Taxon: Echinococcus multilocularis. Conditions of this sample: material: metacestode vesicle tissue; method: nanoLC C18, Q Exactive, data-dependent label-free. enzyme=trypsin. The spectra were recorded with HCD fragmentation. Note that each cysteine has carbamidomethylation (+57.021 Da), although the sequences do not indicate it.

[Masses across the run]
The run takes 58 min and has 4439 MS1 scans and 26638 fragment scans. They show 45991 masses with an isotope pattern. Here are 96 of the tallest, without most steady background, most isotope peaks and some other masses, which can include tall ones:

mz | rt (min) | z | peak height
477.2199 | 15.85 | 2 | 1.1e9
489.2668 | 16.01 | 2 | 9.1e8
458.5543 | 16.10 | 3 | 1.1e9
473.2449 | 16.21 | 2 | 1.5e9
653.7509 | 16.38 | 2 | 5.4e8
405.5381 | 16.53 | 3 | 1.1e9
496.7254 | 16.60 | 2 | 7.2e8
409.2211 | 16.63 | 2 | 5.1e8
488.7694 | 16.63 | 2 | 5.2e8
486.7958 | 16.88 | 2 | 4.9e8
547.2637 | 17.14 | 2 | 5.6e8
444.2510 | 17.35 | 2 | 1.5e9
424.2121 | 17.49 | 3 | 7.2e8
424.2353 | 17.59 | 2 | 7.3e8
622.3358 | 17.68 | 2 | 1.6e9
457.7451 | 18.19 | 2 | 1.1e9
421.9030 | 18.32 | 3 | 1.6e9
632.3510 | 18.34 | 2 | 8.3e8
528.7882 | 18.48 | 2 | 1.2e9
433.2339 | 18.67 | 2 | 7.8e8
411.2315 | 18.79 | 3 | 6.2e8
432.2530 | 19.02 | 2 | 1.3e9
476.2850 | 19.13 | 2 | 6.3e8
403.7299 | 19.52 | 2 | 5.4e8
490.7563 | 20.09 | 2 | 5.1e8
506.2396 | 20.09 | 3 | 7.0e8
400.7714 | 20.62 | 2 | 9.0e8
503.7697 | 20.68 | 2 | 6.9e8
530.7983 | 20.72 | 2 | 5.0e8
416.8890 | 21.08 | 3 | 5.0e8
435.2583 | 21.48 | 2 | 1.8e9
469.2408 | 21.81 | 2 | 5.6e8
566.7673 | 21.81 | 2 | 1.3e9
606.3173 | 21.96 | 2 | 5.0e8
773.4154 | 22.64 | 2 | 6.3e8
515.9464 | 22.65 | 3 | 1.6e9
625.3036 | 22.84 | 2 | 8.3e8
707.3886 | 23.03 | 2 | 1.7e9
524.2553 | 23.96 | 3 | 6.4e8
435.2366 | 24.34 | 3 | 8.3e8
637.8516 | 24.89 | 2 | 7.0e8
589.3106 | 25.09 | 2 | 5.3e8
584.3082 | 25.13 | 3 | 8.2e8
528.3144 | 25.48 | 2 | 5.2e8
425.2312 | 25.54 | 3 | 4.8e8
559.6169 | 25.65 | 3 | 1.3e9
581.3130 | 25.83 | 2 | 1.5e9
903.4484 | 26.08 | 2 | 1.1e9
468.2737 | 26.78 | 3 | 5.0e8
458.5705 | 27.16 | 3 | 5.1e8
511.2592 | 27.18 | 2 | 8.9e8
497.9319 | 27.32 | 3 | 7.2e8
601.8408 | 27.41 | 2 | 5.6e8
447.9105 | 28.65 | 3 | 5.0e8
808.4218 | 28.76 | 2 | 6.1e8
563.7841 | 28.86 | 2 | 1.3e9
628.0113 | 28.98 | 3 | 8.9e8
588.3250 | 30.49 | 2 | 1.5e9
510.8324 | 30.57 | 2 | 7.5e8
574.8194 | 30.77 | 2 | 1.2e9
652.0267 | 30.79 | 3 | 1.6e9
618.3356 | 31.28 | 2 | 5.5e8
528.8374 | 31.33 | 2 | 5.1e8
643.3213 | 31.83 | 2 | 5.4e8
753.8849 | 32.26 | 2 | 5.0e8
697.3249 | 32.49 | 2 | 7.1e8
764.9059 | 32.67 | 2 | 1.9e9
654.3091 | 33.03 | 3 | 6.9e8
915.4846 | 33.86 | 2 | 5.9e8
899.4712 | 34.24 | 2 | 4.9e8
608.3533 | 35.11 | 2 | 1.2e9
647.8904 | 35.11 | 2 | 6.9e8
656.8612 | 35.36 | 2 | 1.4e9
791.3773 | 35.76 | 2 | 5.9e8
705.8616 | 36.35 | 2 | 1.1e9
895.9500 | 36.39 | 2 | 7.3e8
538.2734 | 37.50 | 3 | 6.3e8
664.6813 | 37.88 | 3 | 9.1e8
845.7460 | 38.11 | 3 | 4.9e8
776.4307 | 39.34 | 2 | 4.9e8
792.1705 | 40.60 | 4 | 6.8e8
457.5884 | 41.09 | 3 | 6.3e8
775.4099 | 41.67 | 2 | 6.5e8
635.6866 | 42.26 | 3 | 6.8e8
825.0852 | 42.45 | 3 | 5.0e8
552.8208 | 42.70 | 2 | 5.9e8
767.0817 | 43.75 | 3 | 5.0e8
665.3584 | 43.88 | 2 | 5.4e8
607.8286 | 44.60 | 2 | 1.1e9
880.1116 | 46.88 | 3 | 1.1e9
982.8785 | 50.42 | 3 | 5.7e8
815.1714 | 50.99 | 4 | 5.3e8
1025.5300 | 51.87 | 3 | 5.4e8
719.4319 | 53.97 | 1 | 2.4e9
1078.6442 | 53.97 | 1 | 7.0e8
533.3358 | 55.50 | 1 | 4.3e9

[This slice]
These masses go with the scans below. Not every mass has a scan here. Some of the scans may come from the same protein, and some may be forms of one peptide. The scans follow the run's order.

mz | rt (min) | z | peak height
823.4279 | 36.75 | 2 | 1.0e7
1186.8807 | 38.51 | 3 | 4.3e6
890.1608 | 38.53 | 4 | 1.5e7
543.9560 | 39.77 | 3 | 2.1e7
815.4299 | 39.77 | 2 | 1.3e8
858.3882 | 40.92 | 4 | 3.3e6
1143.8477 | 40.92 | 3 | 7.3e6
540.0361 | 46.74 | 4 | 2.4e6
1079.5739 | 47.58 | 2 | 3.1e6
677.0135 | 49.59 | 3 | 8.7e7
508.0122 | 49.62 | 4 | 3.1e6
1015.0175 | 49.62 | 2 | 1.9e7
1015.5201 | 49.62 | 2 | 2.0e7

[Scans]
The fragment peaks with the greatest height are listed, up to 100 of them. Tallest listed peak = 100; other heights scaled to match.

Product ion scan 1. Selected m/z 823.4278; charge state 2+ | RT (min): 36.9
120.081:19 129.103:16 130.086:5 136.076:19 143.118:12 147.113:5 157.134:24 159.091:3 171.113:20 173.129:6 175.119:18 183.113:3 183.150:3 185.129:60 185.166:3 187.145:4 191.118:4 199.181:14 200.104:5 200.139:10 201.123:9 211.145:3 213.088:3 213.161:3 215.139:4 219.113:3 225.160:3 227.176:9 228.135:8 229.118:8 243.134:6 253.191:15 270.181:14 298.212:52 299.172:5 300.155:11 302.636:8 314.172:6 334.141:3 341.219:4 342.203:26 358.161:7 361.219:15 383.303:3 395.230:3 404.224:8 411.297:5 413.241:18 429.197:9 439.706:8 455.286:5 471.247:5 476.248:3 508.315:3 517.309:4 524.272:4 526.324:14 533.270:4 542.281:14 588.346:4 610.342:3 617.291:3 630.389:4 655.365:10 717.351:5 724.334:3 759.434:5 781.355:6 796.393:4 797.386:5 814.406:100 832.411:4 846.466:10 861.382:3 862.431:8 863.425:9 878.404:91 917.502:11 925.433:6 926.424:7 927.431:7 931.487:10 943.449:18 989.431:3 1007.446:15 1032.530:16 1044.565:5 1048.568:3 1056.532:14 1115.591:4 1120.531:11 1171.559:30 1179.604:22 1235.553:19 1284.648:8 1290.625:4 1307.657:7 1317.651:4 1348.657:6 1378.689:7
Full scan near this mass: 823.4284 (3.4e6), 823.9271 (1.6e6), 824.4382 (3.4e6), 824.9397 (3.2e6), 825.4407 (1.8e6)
Assignments: a2 157.134, y1 175.119, b2 185.129, internal LL-CO 199.181, internal ID-CO 201.123, internal LE-CO 215.139, internal LL 227.176, internal ID 229.118, internal LE 243.134, b3 298.212, internal LID 342.203, internal DLE 358.161, y3 361.219, a4 383.303, b4 411.297, y8^2+ 439.706, internal LLID 455.286, internal IDLE 471.247, y4 476.248, b5-H2O 508.315, b5 526.324, y7-CH4SO 717.351, y6 724.334, y7 781.355, y8-CH4SO 814.406, y8-NH3 861.382, y8 878.404, y9-CH4SO 943.449, y9-H2O 989.431, y9 1007.446, y10-CH4SO 1056.532, y10 1120.531, y11-CH4SO 1171.559, y11 1235.553, y12-CH4SO 1284.648
Candidate: ALLIDLEPGTM[+15.9949]DSVR
Conf.: 99%
Source protein: Tubulin beta-3 chain (TUB-3, Q9NFZ5)
Another precursor seems to contribute: NLTSDAIVEDVVNTR, charge 2, m/z 823.42; its peaks: b2 228.135, y5 588.346, y7 832.411, y8 931.487, y9 1044.565

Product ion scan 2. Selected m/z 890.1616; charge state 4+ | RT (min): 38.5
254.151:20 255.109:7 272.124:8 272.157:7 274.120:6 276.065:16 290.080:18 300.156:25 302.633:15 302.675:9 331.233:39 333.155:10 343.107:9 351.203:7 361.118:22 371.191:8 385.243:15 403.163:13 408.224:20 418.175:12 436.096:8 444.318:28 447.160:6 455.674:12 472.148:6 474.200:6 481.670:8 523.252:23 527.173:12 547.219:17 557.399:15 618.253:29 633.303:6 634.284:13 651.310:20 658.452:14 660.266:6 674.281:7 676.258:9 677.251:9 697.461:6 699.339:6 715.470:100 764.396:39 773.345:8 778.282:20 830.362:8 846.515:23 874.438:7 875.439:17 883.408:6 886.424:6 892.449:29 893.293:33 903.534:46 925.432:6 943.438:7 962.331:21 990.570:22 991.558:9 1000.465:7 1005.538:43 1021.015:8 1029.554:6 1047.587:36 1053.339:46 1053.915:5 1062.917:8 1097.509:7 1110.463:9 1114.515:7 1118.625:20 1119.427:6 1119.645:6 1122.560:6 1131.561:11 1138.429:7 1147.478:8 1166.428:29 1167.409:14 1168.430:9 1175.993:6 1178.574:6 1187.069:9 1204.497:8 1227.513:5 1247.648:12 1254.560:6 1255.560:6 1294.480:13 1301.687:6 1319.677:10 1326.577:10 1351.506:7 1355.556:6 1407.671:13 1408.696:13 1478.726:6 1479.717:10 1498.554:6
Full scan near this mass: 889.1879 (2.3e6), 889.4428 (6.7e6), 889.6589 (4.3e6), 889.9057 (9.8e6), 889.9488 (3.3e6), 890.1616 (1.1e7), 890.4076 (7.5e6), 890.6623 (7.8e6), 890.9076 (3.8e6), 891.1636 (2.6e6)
Assignments: internal CL 274.120, internal CD 276.065, internal EC 290.080, y3 331.233, internal QGF 333.155, internal CEA-H2O 343.107, internal CEA 361.118, internal GTLL 385.243, b3 418.175, internal CDC 436.096, y4 444.318, b7^2+ 447.160, b8^2+ 527.173, b4 547.219, y5 557.399, b5 618.253, y6 658.452, b11^2+ 676.258, y7-H2O 697.461, y7 715.470, b6 778.282, y8 846.515, y9 903.534, y10 990.570, y21-NH3^2+ 1021.015, y11 1047.587, b8 1053.339, b17-NH3^2+ 1053.915, b18-NH3^2+ 1110.463, y23-H2O^2+ 1122.560, y23^2+ 1131.561, a9 1138.429, b19^2+ 1147.478, b9 1166.428, b20^2+ 1175.993, y24-NH3^2+ 1187.069, b21^2+ 1204.497, b10 1294.480, y15-H2O 1301.687, y15 1319.677, b11 1351.506, b25^2+ 1355.556, b12 1498.554
Candidate: KECEACDCLQGFQLCHSLGGGTGSGMGTLLIAK isolated at M+2
Conf.: 99%
Source protein: Tubulin beta-3 chain (TUB-3, Q9NFZ5)

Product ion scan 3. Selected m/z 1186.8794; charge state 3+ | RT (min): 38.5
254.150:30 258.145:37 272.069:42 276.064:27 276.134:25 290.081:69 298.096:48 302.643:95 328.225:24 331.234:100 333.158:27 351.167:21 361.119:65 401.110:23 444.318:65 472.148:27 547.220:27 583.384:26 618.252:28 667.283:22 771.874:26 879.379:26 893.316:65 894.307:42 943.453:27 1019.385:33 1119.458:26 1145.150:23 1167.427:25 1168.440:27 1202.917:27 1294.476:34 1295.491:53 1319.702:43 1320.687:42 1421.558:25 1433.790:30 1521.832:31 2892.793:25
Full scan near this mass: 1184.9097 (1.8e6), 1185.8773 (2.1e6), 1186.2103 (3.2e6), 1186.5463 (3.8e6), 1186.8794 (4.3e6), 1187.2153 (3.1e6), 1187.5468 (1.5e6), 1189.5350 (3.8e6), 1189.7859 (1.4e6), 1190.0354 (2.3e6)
Assignments: b2 258.145, internal TLL 328.225, y3 331.234, internal QGF 333.158, internal CEA 361.119, y4 444.318, b4 547.220, b5 618.252, b7 893.316, b10 1294.476, y15 1319.702
Candidate: KECEACDCLQGFQLCHSLGGGTGSGMGTLLIAK isolated at M+3
Conf.: 45%
Other possibilities: KECEACDCLQGFQ[+0.9840]LCHSLGGGTGSGMGTLLIAK isolated at M+2, probability 25%; KECEACDCLQ[+0.9840]GFQLCHSLGGGTGSGMGTLLIAK isolated at M+2, probability 20%
The 1 Da shift has two readings: isotope or deamidation.
Source protein: Tubulin beta-3 chain (TUB-3, Q9NFZ5)

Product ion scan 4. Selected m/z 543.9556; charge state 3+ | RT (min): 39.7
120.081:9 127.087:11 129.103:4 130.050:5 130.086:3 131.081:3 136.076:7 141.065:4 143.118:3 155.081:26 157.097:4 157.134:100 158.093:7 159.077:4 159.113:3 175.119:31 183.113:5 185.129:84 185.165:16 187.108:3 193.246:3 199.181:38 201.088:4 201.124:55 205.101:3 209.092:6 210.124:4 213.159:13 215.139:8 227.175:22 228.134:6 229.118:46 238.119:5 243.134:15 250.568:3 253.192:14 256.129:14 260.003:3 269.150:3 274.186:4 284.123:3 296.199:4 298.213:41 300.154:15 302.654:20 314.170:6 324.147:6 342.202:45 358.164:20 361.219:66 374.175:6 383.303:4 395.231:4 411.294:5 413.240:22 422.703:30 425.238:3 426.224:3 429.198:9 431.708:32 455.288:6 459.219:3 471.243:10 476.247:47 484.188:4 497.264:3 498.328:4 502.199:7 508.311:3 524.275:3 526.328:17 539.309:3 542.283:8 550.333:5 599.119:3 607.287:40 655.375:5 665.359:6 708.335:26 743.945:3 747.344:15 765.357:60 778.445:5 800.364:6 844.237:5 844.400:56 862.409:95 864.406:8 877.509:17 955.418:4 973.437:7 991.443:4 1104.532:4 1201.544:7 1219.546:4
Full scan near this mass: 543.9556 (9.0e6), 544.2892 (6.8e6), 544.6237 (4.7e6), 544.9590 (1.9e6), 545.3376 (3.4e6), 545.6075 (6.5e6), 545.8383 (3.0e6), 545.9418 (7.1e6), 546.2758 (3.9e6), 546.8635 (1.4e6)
Compared with scan 1, this peptide measures about 16.00 Da lighter. Recurring here: that scan's b2, b3, b4, b5, y1, y3 and y4. Shifted by that mass, divided by the ion's charge: that scan's y6 to 708.335, y7 to 765.357, y8 to 862.409, y8^2+ to 431.708, y9 to 991.443.
Assignments: internal PG-CO 127.087, internal GT-CO 131.081, internal GT-H2O 141.065, internal PG 155.081, a2 157.134, y1-NH3 158.093, internal GT 159.077, internal SV-CO 159.113, y1 175.119, b2 185.129, internal SV 187.108, internal LL-CO 199.181, internal ID-CO 201.124, internal LE-CO 215.139, internal LL 227.175, internal ID 229.118, internal PGT-H2O 238.119, internal LE 243.134, internal PGT 256.129, y2 274.186, internal EPG 284.123, b3 298.213, internal LID 342.202, internal DLE 358.164, y3 361.219, y7-H2O^2+ 374.175, a4 383.303, b4 411.294, y8-H2O^2+ 422.703, y8^2+ 431.708, internal LLID 455.288, y4-NH3 459.219, internal IDLE 471.243, y4 476.247, a5 498.328, internal PGTMD 502.199, b5-H2O 508.311, b5 526.328, y5 607.287, y6 708.335, y7-H2O 747.344, y7 765.357, y8-H2O 844.400, y8 862.409, y9-H2O 973.437, y9 991.443, y10 1104.532, y11-H2O 1201.544
Candidate: ALLIDLEPGTMDSVR
Conf.: 99%
Source protein: Tubulin beta-3 chain (TUB-3, Q9NFZ5)

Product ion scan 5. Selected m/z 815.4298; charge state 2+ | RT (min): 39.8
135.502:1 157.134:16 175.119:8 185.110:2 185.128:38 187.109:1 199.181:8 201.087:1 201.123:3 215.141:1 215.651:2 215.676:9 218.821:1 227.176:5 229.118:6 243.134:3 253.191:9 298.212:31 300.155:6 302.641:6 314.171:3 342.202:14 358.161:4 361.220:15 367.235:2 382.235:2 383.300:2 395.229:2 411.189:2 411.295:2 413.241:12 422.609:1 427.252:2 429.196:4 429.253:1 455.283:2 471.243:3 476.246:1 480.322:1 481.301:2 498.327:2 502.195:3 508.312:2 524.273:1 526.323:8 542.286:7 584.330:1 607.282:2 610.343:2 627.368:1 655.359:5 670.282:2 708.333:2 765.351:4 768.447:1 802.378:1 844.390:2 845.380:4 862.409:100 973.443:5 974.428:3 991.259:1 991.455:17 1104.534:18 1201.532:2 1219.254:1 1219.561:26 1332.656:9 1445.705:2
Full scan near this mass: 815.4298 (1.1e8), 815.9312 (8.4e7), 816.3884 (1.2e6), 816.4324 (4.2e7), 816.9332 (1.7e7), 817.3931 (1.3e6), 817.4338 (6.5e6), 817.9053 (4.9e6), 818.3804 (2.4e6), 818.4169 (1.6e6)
Same neutral mass as scan 4, at another charge and at about the same time. Recurring here: scan 4's y3, y4, y5, y6, y7, y8, y9 and y10.
Assignments: a2 157.134, y1 175.119, b2 185.128, internal SV 187.109, internal LL-CO 199.181, internal ID-CO 201.123, internal LL 227.176, internal ID 229.118, internal LE 243.134, b3 298.212, internal LID 342.202, internal DLE 358.161, y3 361.220, a4 383.300, b4 411.295, internal LLID 455.283, internal IDLE 471.243, y4 476.246, a5 498.327, internal PGTMD 502.195, b5-H2O 508.312, b5 526.323, y5 607.282, y6 708.333, y7 765.351, b7 768.447, y8-H2O 844.390, y8-NH3 845.380, y8 862.409, y9-H2O 973.443, y9-NH3 974.428, y9 991.455, y10 1104.534, y11 1219.561, y12 1332.656
Candidate: ALLIDLEPGTMDSVR
Conf.: 99%
Source protein: Tubulin beta-3 chain (TUB-3, Q9NFZ5)

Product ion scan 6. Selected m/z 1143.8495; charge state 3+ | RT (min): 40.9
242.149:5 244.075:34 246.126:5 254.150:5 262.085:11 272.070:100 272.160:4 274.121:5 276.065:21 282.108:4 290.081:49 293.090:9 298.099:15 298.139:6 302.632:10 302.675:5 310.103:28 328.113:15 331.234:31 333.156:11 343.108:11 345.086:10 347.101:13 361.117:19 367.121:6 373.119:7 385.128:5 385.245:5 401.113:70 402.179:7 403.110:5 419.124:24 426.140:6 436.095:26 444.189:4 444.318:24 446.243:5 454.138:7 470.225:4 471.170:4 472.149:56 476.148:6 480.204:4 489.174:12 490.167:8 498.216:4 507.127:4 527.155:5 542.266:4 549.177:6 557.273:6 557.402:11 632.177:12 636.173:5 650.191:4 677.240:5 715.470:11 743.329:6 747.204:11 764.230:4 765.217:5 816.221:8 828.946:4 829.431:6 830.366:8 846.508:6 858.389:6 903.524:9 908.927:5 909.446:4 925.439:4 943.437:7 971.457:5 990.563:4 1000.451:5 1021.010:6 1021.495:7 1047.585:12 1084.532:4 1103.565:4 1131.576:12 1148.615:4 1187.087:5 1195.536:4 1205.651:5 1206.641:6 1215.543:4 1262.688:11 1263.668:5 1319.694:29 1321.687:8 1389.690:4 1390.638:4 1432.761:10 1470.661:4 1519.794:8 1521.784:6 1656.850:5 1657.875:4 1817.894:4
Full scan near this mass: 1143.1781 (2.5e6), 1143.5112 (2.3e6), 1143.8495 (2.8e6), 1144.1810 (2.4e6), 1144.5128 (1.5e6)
Assignments: internal LQ 242.149, internal CL-CO 246.126, internal GTL-H2O 254.150, a2 262.085, b2-H2O 272.070, internal GTL 272.160, internal CL 274.121, internal CD 276.065, b2 290.081, internal CH 298.099, y3 331.234, internal QGF 333.156, internal CEA-H2O 343.108, internal ACD 347.101, internal CEA 361.117, internal CHS-H2O 367.121, internal CHS 385.128, internal GTLL 385.245, b3-H2O 401.113, internal CLQ 402.179, b3 419.124, internal CDC 436.095, y4 444.318, b4-H2O 472.149, internal EACD 476.148, b4 490.167, internal LCHS 498.216, internal CDCL 549.177, y5 557.402, b5-H2O 632.177, b5 650.191, y7 715.470, b6-H2O 747.204, b6 765.217, y18^2+ 828.946, y8 846.508, y9 903.524, y10 990.563, y21-NH3^2+ 1021.010, y11 1047.585, y23^2+ 1131.576, y12 1148.615, y24-NH3^2+ 1187.087, y13 1205.651, y14 1262.688, y15 1319.694, y27^2+ 1389.690, y16 1432.761, y17 1519.794, y18 1656.850
Candidate: ECEACDCLQGFQLCHSLGGGTGSGMGTLLIAK isolated at M+2
Conf.: 98%
Source protein: Tubulin beta-3 chain (TUB-3, Q9NFZ5)

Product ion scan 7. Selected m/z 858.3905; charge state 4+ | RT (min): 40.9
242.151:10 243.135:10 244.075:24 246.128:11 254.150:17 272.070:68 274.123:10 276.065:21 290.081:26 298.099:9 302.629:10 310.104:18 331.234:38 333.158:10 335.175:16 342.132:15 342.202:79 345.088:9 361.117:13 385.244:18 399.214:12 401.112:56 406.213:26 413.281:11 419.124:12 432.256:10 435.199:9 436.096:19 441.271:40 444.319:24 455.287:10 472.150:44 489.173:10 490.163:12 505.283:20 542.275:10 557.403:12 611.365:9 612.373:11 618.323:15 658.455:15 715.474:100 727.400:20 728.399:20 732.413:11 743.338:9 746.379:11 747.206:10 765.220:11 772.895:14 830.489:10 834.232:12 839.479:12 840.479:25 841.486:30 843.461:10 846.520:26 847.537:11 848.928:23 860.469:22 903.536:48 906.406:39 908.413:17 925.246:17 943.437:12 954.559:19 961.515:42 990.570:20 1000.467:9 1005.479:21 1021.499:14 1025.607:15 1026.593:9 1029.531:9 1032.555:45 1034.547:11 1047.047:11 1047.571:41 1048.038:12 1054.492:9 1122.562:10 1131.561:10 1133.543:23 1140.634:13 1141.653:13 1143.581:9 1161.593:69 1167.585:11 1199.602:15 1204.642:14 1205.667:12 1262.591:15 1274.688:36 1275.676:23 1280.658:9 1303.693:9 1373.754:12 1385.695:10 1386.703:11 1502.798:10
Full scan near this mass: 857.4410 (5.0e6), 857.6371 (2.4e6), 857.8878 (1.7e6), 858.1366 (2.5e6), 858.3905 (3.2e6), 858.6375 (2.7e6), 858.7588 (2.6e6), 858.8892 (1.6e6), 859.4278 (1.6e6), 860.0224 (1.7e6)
Assignments: b2-H2O 272.070, b2 290.081, y3 331.234, internal QGF 333.158, internal CEA 361.117, internal GTLL 385.244, b3-H2O 401.112, b3 419.124, internal CDC 436.096, y4 444.319, b4-H2O 472.150, b4 490.163, y5 557.403, y6 658.455, y7 715.474, b6-H2O 747.206, b6 765.220, y8 846.520, y9 903.536, b7 925.246, y10 990.570, y21^2+ 1029.531, y23-H2O^2+ 1122.562, y23^2+ 1131.561, y13 1205.667, y17-NH3 1502.798
Candidate: ECEACDCLQGFQLCHSLGGGTGSGMGTLLIAK isolated at M+3
Conf.: 98%
Source protein: Tubulin beta-3 chain (TUB-3, Q9NFZ5)

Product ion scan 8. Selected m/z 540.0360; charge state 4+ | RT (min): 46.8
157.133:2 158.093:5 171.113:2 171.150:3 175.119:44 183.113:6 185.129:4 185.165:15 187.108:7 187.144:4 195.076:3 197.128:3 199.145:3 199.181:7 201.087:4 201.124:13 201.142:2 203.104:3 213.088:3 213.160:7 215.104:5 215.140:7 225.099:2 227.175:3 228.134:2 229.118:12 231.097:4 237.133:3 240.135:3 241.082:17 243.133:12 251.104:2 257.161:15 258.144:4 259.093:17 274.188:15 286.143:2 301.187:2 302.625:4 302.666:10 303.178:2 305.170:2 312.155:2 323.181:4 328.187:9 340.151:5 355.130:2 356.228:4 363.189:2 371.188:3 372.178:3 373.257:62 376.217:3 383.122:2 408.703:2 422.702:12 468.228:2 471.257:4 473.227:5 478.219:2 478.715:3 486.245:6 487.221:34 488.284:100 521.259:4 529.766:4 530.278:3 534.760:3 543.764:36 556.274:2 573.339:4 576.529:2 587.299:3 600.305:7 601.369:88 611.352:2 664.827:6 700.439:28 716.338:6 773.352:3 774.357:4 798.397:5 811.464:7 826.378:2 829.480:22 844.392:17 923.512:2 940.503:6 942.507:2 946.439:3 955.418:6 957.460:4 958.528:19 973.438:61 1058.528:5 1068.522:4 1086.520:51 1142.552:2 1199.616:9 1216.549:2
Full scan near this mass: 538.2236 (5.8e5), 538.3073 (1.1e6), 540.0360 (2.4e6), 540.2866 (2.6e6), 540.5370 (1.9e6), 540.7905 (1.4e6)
Assignments: y1-NH3 158.093, internal VV-CO 171.150, y1 175.119, internal VL-CO 185.165, internal DV-CO 187.108, internal VV 199.145, internal LI-CO 199.181, internal AE 201.087, internal EV-CO 201.124, internal TE-CO 203.104, internal TE-H2O 213.088, internal VL 213.160, internal DV 215.104, internal EL-CO 215.140, internal LI 227.175, internal EV 229.118, internal TE 231.097, internal EE-H2O 241.082, internal EL 243.133, y2-NH3 257.161, internal EE 259.093, y2 274.188, y5^2+ 301.187, b3-H2O 305.170, b3 323.181, internal VLD 328.187, y3-NH3 356.228, internal IEE 372.178, y3 373.257, b8^2+ 422.702, b4-H2O 468.228, y4-NH3 471.257, b9-H2O^2+ 478.219, b9-NH3^2+ 478.715, b4 486.245, b9^2+ 487.221, y4 488.284, b10-H2O^2+ 534.760, b10^2+ 543.764, b5 587.299, b11^2+ 600.305, y5 601.369, b12^2+ 664.827, y6 700.439, b6 716.338, b7 773.352, y7-H2O 811.464, b8-H2O 826.378, y7 829.480, b8 844.392, y8-H2O 940.503, b9-H2O 955.418, y8 958.528, b9 973.438, a10 1058.528, b10-H2O 1068.522, b10 1086.520, b11 1199.616
Candidate: KGHYTEGAELIEEVLDVVR
Conf.: 99%
Source protein: Tubulin beta-3 chain (TUB-3, Q9NFZ5)

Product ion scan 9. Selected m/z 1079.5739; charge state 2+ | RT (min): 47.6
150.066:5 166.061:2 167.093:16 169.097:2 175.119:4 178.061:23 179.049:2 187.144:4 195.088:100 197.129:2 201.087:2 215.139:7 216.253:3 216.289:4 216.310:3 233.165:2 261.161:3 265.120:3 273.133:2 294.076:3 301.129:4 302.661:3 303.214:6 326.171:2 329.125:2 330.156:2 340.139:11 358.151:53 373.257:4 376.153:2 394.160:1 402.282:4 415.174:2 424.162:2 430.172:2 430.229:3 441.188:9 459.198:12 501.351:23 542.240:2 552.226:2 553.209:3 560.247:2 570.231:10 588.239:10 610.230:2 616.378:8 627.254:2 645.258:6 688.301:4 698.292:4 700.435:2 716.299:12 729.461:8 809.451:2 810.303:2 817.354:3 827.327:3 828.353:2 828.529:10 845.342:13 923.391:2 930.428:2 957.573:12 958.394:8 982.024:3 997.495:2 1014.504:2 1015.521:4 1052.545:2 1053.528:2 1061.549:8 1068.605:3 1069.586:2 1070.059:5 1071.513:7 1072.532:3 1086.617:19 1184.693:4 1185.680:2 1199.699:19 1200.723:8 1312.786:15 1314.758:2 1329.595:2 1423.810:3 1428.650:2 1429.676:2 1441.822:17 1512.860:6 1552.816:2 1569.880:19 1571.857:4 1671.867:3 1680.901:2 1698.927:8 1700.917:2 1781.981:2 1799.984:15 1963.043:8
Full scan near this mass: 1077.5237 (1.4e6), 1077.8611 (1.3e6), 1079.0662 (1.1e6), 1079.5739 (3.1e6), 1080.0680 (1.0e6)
Assignments: a2 167.093, b2 195.088, internal AE 201.087, internal YT 265.120, internal HY-CO 273.133, internal HY 301.129, y2 303.214, a3 330.156, b3-H2O 340.139, b3 358.151, internal YTE-H2O 376.153, internal YTE 394.160, y3 402.282, b4-H2O 441.188, b4 459.198, y4 501.351, a5 560.247, b5-H2O 570.231, b5 588.239, y5 616.378, b6-H2O 627.254, b6 645.258, a7 688.301, b7-H2O 698.292, b7 716.299, y6 729.461, b8-H2O 827.327, y7 828.529, b8 845.342, y8 957.573, y17^2+ 982.024, b18-NH3^2+ 997.495, y9-H2O 1068.605, y9-NH3 1069.586, p-H2O^2+ 1070.059, b10 1071.513, y9 1086.617, y10 1199.699, y11 1312.786, b12 1329.595, y12-H2O 1423.810, y12 1441.822, y13 1512.860, y14 1569.880, y15 1698.927, y16 1799.984, y17 1963.043
Candidate: GHYTEGAELIEEVLDVVRK isolated at M+1
Conf.: 90%
Source protein: Tubulin beta-3 chain (TUB-3, Q9NFZ5)

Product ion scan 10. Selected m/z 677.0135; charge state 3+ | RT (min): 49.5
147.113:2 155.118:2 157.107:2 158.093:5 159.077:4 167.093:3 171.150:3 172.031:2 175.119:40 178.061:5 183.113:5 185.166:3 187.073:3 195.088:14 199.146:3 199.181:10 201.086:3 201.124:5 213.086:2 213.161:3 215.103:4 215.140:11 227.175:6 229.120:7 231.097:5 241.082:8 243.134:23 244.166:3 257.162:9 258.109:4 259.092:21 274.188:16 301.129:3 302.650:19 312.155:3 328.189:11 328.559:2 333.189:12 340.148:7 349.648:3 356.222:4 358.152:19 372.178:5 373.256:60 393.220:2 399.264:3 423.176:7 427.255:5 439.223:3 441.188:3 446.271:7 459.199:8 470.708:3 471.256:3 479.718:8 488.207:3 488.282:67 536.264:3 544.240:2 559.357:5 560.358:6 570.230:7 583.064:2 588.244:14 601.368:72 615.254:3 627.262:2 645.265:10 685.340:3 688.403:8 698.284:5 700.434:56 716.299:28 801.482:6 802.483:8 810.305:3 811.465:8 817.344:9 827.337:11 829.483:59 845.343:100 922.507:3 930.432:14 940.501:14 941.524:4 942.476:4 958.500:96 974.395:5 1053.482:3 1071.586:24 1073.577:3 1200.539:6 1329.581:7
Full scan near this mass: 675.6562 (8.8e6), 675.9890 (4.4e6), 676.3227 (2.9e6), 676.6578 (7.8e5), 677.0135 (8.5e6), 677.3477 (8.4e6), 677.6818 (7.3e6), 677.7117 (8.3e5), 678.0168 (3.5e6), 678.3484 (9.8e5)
Relative to scan 8, the neutral mass is about 128.10 Da lighter. Shared peaks include that scan's y1, y2, y3, y4, y5, y6 and y7. Moved by the same mass: scan 8's b3 to 195.088 (b2 here), b4 to 358.152 (b3 here), b5 to 459.199 (b4 here), b6 to 588.244 (b5 here), b7 to 645.265 (b6 here).
Assignments: y1-H2O 157.107, y1-NH3 158.093, internal EG-CO 159.077, a2 167.093, internal VV-CO 171.150, y1 175.119, internal VL-CO 185.166, internal EG 187.073, b2 195.088, internal VV 199.146, internal LI-CO 199.181, internal AE 201.086, internal EV-CO 201.124, internal TE-H2O 213.086, internal VL 213.161, internal DV 215.103, internal EL-CO 215.140, internal LI 227.175, internal EV 229.120, internal TE 231.097, internal EE-H2O 241.082, internal EL 243.134, y2-NH3 257.162, internal EGA 258.109, internal EE 259.092, y2 274.188, internal HY 301.129, internal VLD 328.189, b7-H2O^2+ 349.648, b3 358.152, internal IEE 372.178, y3 373.256, b8^2+ 423.176, internal AELI 427.255, b4-H2O 441.188, b4 459.199, b9-H2O^2+ 470.708, y4-NH3 471.256, b9^2+ 479.718, y4 488.282, b10^2+ 536.264, b5-H2O 570.230, b5 588.244, y5 601.368, b6 645.265, b7-H2O 698.284, y6 700.434, b7 716.299, y7-H2O 811.465, a8 817.344, b8-H2O 827.337, y7 829.483, b8 845.343
Candidate: GHYTEGAELIEEVLDVVR
Conf.: 99%
Source protein: Tubulin beta-3 chain (TUB-3, Q9NFZ5)

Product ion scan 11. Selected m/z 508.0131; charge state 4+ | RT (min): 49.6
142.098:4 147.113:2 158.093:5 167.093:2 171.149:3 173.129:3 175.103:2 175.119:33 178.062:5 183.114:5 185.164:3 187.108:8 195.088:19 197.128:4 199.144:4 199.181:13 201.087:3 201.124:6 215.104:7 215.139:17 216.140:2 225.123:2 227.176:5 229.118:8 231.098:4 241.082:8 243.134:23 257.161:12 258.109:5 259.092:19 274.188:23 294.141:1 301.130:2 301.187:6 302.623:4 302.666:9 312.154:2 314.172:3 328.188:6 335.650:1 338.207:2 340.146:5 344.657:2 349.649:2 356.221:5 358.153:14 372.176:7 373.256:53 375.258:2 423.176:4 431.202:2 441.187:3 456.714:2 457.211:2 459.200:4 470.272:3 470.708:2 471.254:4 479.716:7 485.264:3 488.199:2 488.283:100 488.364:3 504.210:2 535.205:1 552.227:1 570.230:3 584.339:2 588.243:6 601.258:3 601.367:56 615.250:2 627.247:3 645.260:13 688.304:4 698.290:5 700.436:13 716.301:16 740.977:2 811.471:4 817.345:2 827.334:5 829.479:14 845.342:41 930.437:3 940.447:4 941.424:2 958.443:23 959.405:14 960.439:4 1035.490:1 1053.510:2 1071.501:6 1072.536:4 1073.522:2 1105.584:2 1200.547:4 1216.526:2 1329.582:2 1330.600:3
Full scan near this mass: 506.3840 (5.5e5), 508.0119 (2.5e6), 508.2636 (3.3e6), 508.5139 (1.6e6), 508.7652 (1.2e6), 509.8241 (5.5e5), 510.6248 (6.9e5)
The same neutral mass as scan 10, in a different charge state and at about the same time. Shared peaks include that scan's b9^2+, y1, y2, y3, y4, y5, y6 and y7.
Assignments: y1-NH3 158.093, a2 167.093, internal VV-CO 171.149, y1 175.119, internal DV-CO 187.108, b2 195.088, internal VV 199.144, internal LI-CO 199.181, internal AE 201.087, internal EV-CO 201.124, internal DV 215.104, internal EL-CO 215.139, internal EL-H2O 225.123, internal LI 227.176, internal EV 229.118, internal TE 231.098, internal EE-H2O 241.082, internal EL 243.134, y2-NH3 257.161, internal EGA 258.109, internal EE 259.092, y2 274.188, internal HY 301.130, y5^2+ 301.187, internal AEL 314.172, internal VLD 328.188, internal ELI-H2O 338.207, b3-H2O 340.146, b7-H2O^2+ 349.649, internal ELI 356.221, b3 358.153, internal IEE 372.176, y3 373.256, b8^2+ 423.176, a4 431.202, b4-H2O 441.187, b4 459.200, y4-H2O 470.272, b9-H2O^2+ 470.708, y4-NH3 471.254, b9^2+ 479.716, internal ELIE 485.264, y4 488.283, b5-H2O 570.230, y5-NH3 584.339, b5 588.243, y5 601.367, b6-H2O 627.247, b6 645.260, a7 688.304, b7-H2O 698.290, y6 700.436, b7 716.301, y7-H2O 811.471, a8 817.345, b8-H2O 827.334, y7 829.479, b8 845.342, b10-H2O 1053.510, b10 1071.501, b11 1200.547, b12 1329.582
Candidate: GHYTEGAELIEEVLDVVR
Conf.: 99%
Source protein: Tubulin beta-3 chain (TUB-3, Q9NFZ5)

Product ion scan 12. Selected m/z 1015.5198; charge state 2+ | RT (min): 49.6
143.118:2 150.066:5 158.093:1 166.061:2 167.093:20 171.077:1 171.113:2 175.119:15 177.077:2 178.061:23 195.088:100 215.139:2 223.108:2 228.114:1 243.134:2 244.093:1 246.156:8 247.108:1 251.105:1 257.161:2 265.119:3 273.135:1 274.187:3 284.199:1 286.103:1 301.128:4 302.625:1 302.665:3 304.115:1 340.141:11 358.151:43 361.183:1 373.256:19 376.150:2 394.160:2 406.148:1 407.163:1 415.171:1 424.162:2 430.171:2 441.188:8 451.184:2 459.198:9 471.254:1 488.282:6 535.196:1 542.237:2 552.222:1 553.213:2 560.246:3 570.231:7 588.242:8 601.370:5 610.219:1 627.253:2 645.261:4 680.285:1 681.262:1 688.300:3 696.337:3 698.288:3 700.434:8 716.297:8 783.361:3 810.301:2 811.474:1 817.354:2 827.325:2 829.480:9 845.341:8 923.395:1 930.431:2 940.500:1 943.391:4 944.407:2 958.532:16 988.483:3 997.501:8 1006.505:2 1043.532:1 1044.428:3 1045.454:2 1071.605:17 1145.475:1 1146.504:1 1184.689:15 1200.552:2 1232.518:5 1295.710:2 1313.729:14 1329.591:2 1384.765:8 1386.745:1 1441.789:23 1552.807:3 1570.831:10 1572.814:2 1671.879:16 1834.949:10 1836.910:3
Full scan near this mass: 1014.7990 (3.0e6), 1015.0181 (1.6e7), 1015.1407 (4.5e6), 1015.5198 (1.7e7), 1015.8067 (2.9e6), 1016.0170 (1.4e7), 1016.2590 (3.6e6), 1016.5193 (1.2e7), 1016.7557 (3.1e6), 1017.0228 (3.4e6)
Assignments: y1-NH3 158.093, a2 167.093, y1 175.119, b2-H2O 177.077, b2 195.088, internal EL-CO 215.139, internal EL 243.134, internal YT-H2O 247.108, y2-NH3 257.161, internal YT 265.119, internal HY-CO 273.135, y2 274.187, internal HY 301.128, b3-H2O 340.141, b3 358.151, y3 373.256, internal YTE-H2O 376.150, internal YTE 394.160, b4-H2O 441.188, internal YTEG 451.184, b4 459.198, y4-NH3 471.254, y4 488.282, a5 560.246, b5-H2O 570.231, b5 588.242, y5 601.370, b6-H2O 627.253, b6 645.261, a7 688.300, b7-H2O 698.288, y6 700.434, b7 716.297, y7-H2O 811.474, b8-H2O 827.325, y7 829.480, b8 845.341, p-NH3^2+ 1006.505, y9 1071.605, y10 1184.689, b11 1200.552, y11-H2O 1295.710, y11 1313.729, b12 1329.591, y12 1384.765, y13 1441.789, y14 1570.831, y15 1671.879, y16 1834.949, b17-H2O 1836.910
Candidate: GHYTEGAELIEEVLDVVR isolated at M+1
Conf.: 99%
Source protein: Tubulin beta-3 chain (TUB-3, Q9NFZ5)

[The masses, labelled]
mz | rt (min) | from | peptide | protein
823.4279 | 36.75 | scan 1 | ALLIDLEPGTM[+15.9949]DSVR | TUB-3
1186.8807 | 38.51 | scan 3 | KECEACDCLQGFQLCHSLGGGTGSGMGTLLIAK isolated at M+3 (uncertain) | TUB-3
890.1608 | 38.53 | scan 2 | KECEACDCLQGFQLCHSLGGGTGSGMGTLLIAK isolated at M+2 | TUB-3
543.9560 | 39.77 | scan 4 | ALLIDLEPGTMDSVR | TUB-3
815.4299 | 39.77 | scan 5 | ALLIDLEPGTMDSVR | TUB-3
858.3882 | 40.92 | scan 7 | ECEACDCLQGFQLCHSLGGGTGSGMGTLLIAK isolated at M+3 | TUB-3
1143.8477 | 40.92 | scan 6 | ECEACDCLQGFQLCHSLGGGTGSGMGTLLIAK isolated at M+2 | TUB-3
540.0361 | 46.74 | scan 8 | KGHYTEGAELIEEVLDVVR | TUB-3
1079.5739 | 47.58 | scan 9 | GHYTEGAELIEEVLDVVRK isolated at M+1 | TUB-3
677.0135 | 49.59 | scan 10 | GHYTEGAELIEEVLDVVR | TUB-3
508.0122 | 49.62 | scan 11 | GHYTEGAELIEEVLDVVR | TUB-3
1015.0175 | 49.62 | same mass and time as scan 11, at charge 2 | GHYTEGAELIEEVLDVVR | TUB-3
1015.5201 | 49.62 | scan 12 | GHYTEGAELIEEVLDVVR isolated at M+1 | TUB-3

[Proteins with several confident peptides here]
- Scans 1, 2, 3, 4, 5, 6, 7, 8, 9, 10, 11 and 12: 6 peptides of Tubulin beta-3 chain (TUB-3, Q9NFZ5). These scans cover residues 63-77 and 103-154 of its 443 residues.